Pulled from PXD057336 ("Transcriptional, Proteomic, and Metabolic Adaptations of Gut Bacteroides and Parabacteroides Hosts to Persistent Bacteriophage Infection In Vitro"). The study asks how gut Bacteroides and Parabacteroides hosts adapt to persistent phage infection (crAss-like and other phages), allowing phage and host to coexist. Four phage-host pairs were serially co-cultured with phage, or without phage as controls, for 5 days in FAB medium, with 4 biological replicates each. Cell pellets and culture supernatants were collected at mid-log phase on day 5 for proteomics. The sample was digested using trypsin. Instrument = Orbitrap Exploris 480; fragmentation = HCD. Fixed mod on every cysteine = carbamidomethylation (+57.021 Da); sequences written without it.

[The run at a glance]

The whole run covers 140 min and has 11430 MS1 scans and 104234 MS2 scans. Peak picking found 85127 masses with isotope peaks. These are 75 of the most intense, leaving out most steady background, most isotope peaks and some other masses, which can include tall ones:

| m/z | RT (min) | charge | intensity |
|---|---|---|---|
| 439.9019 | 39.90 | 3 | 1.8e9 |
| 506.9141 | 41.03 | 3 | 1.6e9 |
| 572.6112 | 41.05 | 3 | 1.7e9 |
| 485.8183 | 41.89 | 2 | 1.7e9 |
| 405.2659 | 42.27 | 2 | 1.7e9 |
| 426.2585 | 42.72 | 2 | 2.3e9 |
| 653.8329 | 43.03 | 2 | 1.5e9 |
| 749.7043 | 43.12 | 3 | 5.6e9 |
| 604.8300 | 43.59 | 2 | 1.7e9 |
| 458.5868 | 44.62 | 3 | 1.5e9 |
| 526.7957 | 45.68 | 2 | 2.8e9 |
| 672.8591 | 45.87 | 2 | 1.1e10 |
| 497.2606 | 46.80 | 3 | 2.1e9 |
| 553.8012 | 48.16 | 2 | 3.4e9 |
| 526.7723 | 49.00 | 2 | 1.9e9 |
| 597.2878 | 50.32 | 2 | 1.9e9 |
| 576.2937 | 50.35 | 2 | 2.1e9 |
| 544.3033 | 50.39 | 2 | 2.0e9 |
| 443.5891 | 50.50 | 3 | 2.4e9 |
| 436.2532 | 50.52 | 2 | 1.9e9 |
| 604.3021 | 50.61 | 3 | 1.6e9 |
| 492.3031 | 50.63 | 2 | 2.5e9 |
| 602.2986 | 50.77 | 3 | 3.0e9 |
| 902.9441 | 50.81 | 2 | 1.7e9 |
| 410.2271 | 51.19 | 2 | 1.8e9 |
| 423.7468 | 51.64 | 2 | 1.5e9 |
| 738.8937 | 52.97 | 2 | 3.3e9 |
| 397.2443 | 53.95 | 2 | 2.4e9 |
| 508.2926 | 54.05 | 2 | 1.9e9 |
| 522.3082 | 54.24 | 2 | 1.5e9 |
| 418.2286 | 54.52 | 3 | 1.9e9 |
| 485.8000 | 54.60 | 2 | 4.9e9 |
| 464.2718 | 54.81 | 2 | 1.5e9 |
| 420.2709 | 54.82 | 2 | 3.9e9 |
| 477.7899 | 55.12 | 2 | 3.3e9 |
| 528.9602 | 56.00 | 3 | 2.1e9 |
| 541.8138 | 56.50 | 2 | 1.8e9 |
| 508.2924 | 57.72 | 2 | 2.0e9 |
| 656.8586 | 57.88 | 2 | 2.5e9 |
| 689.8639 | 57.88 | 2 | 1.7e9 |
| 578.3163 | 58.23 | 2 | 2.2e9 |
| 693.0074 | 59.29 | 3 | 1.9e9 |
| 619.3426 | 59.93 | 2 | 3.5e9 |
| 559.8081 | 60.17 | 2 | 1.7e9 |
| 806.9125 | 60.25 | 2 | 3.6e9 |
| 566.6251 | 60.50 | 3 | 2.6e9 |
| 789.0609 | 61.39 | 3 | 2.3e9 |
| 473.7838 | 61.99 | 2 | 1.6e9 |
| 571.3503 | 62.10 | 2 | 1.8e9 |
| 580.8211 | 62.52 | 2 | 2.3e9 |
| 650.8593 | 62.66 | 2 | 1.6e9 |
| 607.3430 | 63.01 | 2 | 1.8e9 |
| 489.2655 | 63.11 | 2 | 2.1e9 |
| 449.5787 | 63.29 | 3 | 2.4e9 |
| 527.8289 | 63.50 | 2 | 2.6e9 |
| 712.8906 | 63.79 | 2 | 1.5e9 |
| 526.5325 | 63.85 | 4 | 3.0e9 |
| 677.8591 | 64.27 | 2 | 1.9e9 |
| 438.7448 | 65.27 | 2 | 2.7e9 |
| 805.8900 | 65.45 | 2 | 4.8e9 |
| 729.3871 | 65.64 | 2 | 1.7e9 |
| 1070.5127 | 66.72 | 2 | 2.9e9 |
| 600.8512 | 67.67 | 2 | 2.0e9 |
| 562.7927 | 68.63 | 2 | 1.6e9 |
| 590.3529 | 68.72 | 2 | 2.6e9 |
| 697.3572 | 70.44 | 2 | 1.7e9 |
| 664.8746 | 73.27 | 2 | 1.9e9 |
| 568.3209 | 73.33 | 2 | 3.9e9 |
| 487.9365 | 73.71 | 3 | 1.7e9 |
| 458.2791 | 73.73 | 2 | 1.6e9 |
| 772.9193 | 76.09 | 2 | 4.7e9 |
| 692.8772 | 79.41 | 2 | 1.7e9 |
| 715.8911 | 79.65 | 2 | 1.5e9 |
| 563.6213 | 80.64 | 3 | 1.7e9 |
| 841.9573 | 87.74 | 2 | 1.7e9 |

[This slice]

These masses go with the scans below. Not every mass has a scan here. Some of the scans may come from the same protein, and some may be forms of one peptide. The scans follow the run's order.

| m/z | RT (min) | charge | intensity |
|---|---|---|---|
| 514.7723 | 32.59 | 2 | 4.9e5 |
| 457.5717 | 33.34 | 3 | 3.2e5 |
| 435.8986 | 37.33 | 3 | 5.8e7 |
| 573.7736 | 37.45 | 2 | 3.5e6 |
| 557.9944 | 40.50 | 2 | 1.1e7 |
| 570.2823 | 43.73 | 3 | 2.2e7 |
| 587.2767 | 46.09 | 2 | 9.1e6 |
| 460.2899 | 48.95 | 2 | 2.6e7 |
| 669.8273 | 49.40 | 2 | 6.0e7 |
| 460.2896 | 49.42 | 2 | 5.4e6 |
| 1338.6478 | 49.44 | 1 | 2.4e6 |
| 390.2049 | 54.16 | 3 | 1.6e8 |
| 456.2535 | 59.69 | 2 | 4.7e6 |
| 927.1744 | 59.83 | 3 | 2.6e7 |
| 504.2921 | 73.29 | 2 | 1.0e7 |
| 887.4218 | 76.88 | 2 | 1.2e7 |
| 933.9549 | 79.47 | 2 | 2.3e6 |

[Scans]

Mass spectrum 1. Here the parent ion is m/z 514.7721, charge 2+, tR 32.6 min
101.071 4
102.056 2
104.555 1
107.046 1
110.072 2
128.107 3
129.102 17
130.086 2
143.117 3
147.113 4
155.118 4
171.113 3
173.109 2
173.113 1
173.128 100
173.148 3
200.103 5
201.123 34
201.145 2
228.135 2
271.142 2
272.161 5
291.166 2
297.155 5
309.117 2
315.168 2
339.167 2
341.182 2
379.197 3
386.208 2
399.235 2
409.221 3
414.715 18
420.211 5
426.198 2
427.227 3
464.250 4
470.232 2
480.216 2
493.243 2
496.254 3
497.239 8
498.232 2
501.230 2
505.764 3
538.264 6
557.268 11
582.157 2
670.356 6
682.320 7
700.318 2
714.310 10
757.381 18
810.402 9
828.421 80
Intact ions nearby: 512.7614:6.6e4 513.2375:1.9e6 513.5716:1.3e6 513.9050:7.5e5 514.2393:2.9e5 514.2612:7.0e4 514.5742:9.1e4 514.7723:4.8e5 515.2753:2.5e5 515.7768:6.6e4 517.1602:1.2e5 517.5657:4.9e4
Labelled peaks: 147.11: y1 | 291.17: y3 | 420.21: y4 | 557.27: y5 | 670.36: y6 | 757.38: y7 | 379.20: y7^2 | 828.42: y8 | 414.72: y8^2 | 464.25: y9^2 | 201.12: b2 | 272.16: b3 | 129.10: y1-H2O | 130.09: y1-NH3 | 341.18: b4-H2O | 173.13: a2 | 505.76: parent-H2O^2 | 143.12: internal-VA-CO | 171.11: internal-VA | 409.22: internal-ASLH | 102.06: immonium E | 110.07: immonium H
Proposed peptide: TVASLHEGSK, 0.99

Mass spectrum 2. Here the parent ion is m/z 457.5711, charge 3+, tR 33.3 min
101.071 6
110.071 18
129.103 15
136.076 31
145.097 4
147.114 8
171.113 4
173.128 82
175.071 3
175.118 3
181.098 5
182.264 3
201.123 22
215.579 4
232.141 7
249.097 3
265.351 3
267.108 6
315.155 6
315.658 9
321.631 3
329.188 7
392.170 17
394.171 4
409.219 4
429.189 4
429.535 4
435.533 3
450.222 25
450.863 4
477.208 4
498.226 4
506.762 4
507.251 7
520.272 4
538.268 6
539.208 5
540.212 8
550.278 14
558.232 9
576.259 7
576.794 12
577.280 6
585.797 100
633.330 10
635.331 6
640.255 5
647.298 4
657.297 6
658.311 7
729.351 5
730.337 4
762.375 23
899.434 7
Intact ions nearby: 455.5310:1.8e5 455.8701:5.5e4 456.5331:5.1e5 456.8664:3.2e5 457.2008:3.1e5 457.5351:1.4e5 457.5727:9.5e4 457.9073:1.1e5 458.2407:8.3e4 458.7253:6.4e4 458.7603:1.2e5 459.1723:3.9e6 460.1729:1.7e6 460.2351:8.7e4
Against scan 1, the neutral mass is about 342.16 Da heavier. Recurring here: that scan's b2. Shifted by that mass, divided by the ion's charge: that scan's y3 to 633.33 (y6 here), y4 to 762.38 (y7 here), y5 to 899.43 (y8 here), y7^2 to 550.28 (y10^2 here), y8^2 to 585.80 (y11^2 here).
Labelled peaks: 175.12: y1 | 232.14: y2 | 633.33: y6 | 762.38: y7 | 899.43: y8 | 450.22: y8^2 | 506.76: y9^2 | 550.28: y10^2 | 585.80: y11^2 | 635.33: y12^2 | 201.12: b2 | 576.79: y11-H2O^2 | 577.28: y11-NH3^2 | 173.13: a2 | 171.11: internal-VA | 249.10: internal-HE-H2O | 267.11: internal-HE | 409.22: internal-ASLH | 110.07: immonium H
Proposed peptide: TVASLHEGSKEGR, 0.99
Probably co-isolated: YQHEVATM(+15.99)GCR, charge 3, m/z 456.53; its peaks: 392.17: y3 | 429.19: b3 | 539.21: y4 | 558.23: b4 | 640.26: y5 | 657.30: b5

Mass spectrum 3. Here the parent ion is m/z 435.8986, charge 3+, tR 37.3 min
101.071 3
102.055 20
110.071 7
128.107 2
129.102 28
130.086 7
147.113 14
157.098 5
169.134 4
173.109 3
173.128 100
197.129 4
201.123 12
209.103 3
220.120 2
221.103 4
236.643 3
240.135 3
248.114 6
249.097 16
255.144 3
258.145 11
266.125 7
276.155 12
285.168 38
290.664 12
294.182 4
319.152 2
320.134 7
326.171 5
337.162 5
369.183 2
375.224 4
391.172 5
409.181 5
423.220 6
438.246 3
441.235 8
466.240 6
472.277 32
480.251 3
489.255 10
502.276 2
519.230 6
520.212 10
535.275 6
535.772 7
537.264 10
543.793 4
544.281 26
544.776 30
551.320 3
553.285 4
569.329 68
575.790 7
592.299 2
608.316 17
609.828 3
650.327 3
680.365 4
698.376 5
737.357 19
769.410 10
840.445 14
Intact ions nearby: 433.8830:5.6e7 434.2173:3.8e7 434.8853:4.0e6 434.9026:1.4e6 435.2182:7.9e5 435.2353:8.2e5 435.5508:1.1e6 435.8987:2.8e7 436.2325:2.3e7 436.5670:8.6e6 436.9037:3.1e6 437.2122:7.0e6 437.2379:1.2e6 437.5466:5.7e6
Labelled peaks: 737.36: y6 | 369.18: y6^2 | 553.29: y10^2 | 609.83: y11^2 | 201.12: b2 | 472.28: b5 | 569.33: b6 | 544.28: y10-H2O^2 | 544.78: y10-NH3^2 | 551.32: b6-H2O | 173.13: a2
Proposed peptide: SITLGPGYDLNR, 0.30; alternatively SIQKAIDTCAAK, 0.10; alternatively AM(+15.99)HIREKEFK at M+1, 0.05

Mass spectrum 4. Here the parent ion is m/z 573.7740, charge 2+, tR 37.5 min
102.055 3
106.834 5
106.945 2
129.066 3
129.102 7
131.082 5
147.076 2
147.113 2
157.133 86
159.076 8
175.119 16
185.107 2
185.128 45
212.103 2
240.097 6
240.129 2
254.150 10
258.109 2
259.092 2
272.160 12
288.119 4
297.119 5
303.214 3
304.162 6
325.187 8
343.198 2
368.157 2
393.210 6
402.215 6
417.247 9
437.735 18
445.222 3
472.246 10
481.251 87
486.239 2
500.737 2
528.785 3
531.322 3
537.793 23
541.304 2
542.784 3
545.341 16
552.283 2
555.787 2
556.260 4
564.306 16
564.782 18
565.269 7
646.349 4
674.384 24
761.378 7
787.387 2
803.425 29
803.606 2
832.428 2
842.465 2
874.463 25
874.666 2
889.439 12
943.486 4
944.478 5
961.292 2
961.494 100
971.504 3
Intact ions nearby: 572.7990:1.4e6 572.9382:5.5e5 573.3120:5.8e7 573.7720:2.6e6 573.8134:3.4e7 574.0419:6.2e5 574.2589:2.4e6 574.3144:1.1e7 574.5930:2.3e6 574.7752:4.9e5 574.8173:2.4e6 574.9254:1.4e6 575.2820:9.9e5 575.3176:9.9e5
Labelled peaks: no ion series assigned
Proposed peptide: no confident match
Some peaks fit a peptide that may have been co-isolated: ALSAEEKIER, charge 2, m/z 573.31; its peaks: 175.12: y1 | 185.13: b2 | 272.16: b3 | 304.16: y2 | 343.20: b4 | 417.25: y3 | 545.34: y4 | 674.38: y5 | 803.43: y6 | 842.47: b8 | 874.46: y7 | 961.49: y8 | 971.50: b9

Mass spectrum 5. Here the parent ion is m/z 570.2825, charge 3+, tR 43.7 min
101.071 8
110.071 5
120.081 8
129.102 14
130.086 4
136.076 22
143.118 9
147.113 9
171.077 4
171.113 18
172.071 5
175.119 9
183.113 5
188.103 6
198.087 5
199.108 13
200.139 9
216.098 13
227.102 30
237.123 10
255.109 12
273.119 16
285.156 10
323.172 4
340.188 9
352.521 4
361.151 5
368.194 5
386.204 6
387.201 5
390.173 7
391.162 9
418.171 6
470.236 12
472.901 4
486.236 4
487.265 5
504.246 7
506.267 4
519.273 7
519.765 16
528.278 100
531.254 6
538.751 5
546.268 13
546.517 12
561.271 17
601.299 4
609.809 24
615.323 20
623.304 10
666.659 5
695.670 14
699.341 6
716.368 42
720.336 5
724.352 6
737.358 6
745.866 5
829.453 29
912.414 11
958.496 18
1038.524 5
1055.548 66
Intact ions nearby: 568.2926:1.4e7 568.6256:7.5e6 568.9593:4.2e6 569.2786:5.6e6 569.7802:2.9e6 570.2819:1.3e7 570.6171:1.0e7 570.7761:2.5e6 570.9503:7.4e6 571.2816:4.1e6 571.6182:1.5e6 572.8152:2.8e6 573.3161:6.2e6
Labelled peaks: no ion series assigned
Proposed peptide: no peptide assigned

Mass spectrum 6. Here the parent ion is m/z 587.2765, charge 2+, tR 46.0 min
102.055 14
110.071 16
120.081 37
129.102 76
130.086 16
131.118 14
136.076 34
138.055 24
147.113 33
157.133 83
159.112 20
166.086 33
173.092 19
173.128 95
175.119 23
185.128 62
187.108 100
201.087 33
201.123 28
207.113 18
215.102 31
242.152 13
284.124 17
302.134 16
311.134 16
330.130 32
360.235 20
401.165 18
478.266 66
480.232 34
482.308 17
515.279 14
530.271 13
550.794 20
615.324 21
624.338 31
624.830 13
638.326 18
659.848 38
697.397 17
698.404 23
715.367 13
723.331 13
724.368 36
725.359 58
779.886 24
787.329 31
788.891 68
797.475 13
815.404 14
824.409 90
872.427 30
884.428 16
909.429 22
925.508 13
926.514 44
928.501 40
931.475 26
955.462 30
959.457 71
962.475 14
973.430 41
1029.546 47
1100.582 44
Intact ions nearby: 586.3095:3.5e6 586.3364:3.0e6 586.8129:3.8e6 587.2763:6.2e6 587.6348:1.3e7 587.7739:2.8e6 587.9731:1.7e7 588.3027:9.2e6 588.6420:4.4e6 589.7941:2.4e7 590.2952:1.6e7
Labelled peaks: 175.12: y1 | 360.24: y3 | 638.33: y5 | 725.36: y6 | 872.43: y7 | 959.46: y8 | 480.23: y8^2 | 215.10: b2 | 302.13: b3 | 284.12: b3-H2O | 187.11: a2 | 120.08: immonium F | 136.08: immonium Y
Proposed peptide: DVSFSYDGKR, 0.90
Probably co-isolated: IAEEAFATGKQHPSFK, charge 3, m/z 587.63; its peaks: 147.11: y1 | 185.13: b2 | 478.27: y4 | 615.32: y5 | 928.50: y8 | 1029.55: y9 | 1100.58: y10

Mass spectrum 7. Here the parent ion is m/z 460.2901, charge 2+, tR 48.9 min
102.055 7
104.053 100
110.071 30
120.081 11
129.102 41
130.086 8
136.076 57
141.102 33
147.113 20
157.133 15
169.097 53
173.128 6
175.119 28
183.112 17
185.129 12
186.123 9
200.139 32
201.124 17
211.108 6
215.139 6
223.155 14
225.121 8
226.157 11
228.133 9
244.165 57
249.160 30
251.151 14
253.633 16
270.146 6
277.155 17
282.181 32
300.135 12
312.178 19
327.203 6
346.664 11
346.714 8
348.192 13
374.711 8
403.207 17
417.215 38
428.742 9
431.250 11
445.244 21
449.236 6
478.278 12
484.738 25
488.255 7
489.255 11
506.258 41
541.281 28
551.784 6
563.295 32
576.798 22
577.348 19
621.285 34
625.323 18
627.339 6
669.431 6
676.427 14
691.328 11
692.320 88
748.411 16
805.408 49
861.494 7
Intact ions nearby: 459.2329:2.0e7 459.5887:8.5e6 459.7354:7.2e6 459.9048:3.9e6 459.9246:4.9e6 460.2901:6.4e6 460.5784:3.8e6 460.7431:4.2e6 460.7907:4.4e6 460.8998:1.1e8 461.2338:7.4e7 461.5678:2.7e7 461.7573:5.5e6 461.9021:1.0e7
Labelled peaks: 147.11: y1 | 244.17: y2 | 669.43: y6 | 251.15: b2 | 478.28: b4 | 577.35: b5 | 129.10: y1-H2O | 130.09: y1-NH3 | 226.16: y2-H2O | 223.16: a2 | 110.07: immonium H
Proposed peptide: HINLVVPK, 0.90
Probably co-isolated: MPALYIADGHHR, charge 3, m/z 460.90; its peaks: 175.12: y1 | 312.18: y2 | 449.24: y3 | 506.26: y4 | 621.29: y5 | 692.32: y6 | 805.41: y7

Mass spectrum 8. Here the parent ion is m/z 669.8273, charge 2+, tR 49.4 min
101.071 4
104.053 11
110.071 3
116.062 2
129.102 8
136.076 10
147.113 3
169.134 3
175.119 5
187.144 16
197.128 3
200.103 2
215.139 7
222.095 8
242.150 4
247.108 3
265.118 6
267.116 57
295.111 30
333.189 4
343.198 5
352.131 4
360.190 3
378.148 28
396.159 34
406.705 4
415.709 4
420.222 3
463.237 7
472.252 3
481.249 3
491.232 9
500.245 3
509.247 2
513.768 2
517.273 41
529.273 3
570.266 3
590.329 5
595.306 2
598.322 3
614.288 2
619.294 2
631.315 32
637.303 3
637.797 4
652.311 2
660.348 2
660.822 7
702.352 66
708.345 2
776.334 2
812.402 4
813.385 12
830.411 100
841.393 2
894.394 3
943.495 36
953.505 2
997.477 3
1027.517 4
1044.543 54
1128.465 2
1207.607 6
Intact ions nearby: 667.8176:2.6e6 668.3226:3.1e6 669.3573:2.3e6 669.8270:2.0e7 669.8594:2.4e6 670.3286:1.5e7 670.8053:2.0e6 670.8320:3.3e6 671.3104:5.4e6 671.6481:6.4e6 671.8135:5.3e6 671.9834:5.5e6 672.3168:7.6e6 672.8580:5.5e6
Labelled peaks: 175.12: y1 | 333.19: y3 | 420.22: y4 | 517.27: y5 | 631.32: y6 | 702.35: y7 | 830.41: y8 | 415.71: y8^2 | 943.50: y9 | 472.25: y9^2 | 1044.54: y10 | 1207.61: y11 | 295.11: b2 | 396.16: b3 | 509.25: b4 | 637.30: b5 | 708.35: b6 | 500.25: y5-NH3 | 614.29: y6-NH3 | 812.40: y8-H2O | 813.39: y8-NH3 | 406.71: y8-H2O^2 | 1027.52: y10-NH3 | 513.77: y10-H2O^2 | 595.31: y11-H2O^2 | 378.15: b3-H2O | 491.23: b4-H2O | 619.29: b5-H2O | 267.12: a2 | 481.25: a4 | 660.82: parent-H2O^2 | 187.14: internal-TI-CO | 197.13: internal-TI-H2O | 200.10: internal-QA | 215.14: internal-TI | 242.15: internal-IQ | 247.11: internal-YT-H2O | 265.12: internal-YT | 343.20: internal-TIQ | 101.07: immonium Q | 104.05: immonium M | 136.08: immonium Y
Proposed peptide: MYTIQANPSGTR, 0.99

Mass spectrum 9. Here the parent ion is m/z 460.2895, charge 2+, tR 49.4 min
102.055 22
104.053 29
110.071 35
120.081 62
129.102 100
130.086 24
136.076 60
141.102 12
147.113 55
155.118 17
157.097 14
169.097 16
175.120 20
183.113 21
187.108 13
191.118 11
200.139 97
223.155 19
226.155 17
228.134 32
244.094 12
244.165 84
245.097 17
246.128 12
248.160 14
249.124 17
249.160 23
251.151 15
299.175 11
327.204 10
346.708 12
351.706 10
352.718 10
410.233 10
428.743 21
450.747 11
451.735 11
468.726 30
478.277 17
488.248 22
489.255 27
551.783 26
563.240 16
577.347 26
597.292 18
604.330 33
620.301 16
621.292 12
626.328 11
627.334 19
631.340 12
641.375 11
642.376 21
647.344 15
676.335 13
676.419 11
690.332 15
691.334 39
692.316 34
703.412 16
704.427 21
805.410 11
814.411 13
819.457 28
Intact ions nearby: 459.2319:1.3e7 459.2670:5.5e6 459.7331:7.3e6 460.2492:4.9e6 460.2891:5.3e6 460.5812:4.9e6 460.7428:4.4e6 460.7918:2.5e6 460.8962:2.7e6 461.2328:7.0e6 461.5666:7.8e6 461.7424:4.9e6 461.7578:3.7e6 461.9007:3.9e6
Same precursor as scan 7. Recurring here: that scan's b2, b4, b5, y1 and y2.
Labelled peaks: 147.11: y1 | 244.17: y2 | 251.15: b2 | 478.28: b4 | 577.35: b5 | 676.42: b6 | 129.10: y1-H2O | 130.09: y1-NH3 | 226.16: y2-H2O | 223.16: a2 | 110.07: immonium H
Proposed peptide: HINLVVPK, 0.99

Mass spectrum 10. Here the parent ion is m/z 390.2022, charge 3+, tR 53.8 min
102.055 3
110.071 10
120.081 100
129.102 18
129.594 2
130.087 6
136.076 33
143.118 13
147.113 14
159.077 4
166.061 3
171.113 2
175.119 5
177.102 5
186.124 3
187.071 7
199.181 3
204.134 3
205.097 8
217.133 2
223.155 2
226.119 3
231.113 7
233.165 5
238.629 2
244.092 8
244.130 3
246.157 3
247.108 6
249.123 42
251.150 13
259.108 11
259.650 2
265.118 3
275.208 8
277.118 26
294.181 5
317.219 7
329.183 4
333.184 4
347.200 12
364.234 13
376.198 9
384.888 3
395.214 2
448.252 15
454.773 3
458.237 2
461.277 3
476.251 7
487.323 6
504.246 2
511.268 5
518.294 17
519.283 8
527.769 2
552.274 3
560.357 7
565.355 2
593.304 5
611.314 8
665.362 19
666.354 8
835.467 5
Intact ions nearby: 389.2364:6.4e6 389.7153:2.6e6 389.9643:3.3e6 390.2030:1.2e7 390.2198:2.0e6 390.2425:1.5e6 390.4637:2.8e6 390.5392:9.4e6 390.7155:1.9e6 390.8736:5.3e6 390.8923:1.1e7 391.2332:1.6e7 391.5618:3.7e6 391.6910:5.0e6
Labelled peaks: no ion series assigned
Proposed peptide: not identified

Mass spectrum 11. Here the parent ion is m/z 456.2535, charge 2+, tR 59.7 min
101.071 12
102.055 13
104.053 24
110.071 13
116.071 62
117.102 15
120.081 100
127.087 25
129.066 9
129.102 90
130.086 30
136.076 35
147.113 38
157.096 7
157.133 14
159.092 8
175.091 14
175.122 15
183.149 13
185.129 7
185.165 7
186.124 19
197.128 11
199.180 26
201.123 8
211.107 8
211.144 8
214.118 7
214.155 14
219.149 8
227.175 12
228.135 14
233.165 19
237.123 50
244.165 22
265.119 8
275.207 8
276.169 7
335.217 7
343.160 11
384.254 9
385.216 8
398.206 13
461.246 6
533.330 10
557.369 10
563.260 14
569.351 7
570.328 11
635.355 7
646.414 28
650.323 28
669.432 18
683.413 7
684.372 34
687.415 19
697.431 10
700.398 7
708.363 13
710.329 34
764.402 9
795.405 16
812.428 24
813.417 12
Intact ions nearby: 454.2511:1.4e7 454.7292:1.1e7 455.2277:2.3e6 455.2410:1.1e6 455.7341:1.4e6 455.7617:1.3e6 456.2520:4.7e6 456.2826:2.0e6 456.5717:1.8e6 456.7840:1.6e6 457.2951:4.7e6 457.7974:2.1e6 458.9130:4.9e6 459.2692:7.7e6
Labelled peaks: 147.11: y1 | 275.21: y2 | 569.35: y4 | 684.37: y5 | 812.43: y6 | 228.14: b2 | 343.16: b3 | 129.10: y1-H2O | 130.09: y1-NH3 | 795.41: y6-NH3 | 398.21: y6-NH3^2 | 211.11: b2-NH3 | 101.07: immonium Q | 120.08: immonium F
Proposed peptide: VQDFFKK, 0.80

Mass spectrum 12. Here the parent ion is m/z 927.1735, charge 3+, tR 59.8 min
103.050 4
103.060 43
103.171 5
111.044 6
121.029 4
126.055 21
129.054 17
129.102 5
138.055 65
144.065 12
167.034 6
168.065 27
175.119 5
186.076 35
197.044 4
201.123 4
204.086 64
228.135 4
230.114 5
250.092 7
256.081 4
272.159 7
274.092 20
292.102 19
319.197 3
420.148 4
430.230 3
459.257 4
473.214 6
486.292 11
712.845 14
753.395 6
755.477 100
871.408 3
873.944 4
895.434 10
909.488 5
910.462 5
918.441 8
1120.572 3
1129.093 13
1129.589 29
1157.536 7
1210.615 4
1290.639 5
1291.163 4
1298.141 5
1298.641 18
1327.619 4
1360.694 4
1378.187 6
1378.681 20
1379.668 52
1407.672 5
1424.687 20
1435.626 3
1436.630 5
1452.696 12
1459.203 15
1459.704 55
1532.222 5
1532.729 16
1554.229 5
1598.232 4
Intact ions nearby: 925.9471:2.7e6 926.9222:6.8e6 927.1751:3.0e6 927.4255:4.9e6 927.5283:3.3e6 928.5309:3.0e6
Labelled peaks: no ion series assigned
Proposed peptide: unassigned

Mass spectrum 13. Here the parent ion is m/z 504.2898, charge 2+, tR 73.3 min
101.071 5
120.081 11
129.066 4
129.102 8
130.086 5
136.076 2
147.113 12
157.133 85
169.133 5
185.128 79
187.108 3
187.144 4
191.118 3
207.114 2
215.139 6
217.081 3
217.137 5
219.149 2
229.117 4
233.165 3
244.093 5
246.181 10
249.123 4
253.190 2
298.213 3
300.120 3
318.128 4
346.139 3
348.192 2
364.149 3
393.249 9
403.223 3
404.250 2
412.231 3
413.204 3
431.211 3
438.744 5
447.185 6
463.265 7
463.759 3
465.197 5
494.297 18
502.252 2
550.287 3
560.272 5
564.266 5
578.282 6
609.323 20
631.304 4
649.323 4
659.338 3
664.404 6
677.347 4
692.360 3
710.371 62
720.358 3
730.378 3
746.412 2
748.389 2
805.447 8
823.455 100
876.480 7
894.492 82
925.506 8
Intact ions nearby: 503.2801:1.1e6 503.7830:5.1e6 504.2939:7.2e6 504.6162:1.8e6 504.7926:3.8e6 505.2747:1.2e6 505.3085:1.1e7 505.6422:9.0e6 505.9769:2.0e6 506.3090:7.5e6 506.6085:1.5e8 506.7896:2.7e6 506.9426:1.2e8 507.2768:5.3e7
Labelled peaks: no ion series assigned
Proposed peptide: no confident match

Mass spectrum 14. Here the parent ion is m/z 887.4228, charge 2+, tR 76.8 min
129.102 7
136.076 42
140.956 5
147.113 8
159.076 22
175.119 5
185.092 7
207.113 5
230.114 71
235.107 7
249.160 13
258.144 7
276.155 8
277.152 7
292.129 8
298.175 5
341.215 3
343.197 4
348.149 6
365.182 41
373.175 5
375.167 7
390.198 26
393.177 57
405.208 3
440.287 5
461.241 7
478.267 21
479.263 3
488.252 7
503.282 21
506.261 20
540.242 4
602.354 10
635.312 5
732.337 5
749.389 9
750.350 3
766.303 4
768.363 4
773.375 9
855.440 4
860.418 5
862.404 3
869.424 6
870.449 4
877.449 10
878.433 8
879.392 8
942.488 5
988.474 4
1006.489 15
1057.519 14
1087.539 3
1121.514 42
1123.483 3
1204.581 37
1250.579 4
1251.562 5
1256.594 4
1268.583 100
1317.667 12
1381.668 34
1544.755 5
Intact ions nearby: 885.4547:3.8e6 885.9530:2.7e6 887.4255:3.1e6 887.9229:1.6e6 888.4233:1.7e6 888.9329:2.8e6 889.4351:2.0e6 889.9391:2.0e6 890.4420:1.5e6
Labelled peaks: 147.11: y1 | 276.16: y2 | 390.20: y3 | 503.28: y4 | 602.35: y5 | 749.39: y6 | 877.45: y7 | 1006.49: y8 | 1121.51: y9 | 1268.58: y10 | 1381.67: y11 | 159.08: b2 | 230.11: b3 | 393.18: b4 | 506.26: b5 | 768.36: b7 | 129.10: y1-H2O | 258.14: y2-H2O | 373.18: y3-NH3 | 860.42: y7-NH3 | 942.49: y8-CH4SO | 988.47: y8-H2O | 1057.52: y9-CH4SO | 1204.58: y10-CH4SO | 1250.58: y10-H2O | 1251.56: y10-NH3 | 1317.67: y11-CH4SO | 375.17: b4-H2O | 488.25: b5-H2O | 750.35: b7-H2O | 879.39: b8-H2O | 365.18: a4 | 478.27: a5 | 207.11: internal-AY-CO | 235.11: internal-AY | 292.13: internal-GAY | 136.08: immonium Y
Proposed peptide: TGAYIFDEQM(+15.99)VLNEK, 0.99

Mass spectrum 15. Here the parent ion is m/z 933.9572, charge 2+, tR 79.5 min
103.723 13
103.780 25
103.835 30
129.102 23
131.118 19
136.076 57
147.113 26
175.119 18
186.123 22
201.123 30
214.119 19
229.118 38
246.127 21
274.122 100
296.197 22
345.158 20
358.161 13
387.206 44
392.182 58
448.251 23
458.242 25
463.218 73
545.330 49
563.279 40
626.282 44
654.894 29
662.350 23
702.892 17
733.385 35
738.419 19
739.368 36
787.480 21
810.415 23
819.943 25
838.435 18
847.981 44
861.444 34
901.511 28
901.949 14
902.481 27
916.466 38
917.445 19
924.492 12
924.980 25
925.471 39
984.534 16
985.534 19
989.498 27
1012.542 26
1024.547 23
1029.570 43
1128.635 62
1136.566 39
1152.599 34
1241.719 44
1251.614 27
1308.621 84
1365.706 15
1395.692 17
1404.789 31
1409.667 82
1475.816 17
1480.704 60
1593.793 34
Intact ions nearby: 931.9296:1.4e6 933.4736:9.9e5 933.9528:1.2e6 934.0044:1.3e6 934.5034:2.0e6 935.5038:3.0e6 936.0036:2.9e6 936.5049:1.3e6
Labelled peaks: 175.12: y1 | 448.25: y4 | 563.28: y5 | 662.35: y6 | 733.39: y7 | 861.44: y8 | 989.50: y9 | 1136.57: y10 | 1308.62: y12 | 1409.67: y13 | 1480.70: y14 | 1593.79: y15 | 274.12: b2 | 387.21: b3 | 458.24: b4 | 246.13: a2 | 345.16: internal-CLA
Proposed peptide: ICLATGDFQQAVDATTR, 0.99

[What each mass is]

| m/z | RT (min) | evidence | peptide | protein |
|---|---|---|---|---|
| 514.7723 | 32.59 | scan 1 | TVASLHEGSK | DUF4295 domain-containing protein (A0A3E4L0Q4) |
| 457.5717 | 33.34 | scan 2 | TVASLHEGSKEGR | DUF4295 domain-containing protein (A0A3E4L0Q4) |
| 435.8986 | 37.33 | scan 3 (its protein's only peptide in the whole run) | SITLGPGYDLNR (only a guess) | DUF2971 domain-containing protein (A0A415MUY3), if the peptide is right (rests on one peptide) |
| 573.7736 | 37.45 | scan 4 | no label | - |
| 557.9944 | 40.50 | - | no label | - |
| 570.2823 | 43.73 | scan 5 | no label | - |
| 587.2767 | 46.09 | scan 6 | DVSFSYDGKR | msbA |
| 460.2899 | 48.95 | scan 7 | HINLVVPK | msbA |
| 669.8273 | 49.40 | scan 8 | MYTIQANPSGTR | Uncharacterized protein (A0A3E4KU26) |
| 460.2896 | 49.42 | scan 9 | HINLVVPK | msbA |
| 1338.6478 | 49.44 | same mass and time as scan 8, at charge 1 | MYTIQANPSGTR | Uncharacterized protein (A0A3E4KU26) |
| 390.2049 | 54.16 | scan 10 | no label | - |
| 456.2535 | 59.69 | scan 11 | VQDFFKK (uncertain) | DUF4295 domain-containing protein (A0A3E4L0Q4), if the peptide is right |
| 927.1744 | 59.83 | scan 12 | no label | - |
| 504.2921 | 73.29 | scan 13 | no label | - |
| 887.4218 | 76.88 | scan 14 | TGAYIFDEQM(+15.99)VLNEK | DUF4295 domain-containing protein (A0A3E4L0Q4) |
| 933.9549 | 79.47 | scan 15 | ICLATGDFQQAVDATTR | SusD family protein (A0A6N2WXZ5) |

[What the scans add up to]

- Scans 1, 2 and 14: 3 peptides of DUF4295 domain-containing protein (DW712_12800, A0A3E4L0Q4, Bacteroides intestinalis). These scans cover residues 5-17 and 31-45 of its 52 residues. Scan 11 may belong here too.
- Scans 6, 7 and 9: 2 peptides of Lipid A export ATP-binding/permease protein MsbA (msbA, A0A6N2X186, Bacteroides intestinalis). These scans cover residues 379-388 and 393-400 of its 613 residues.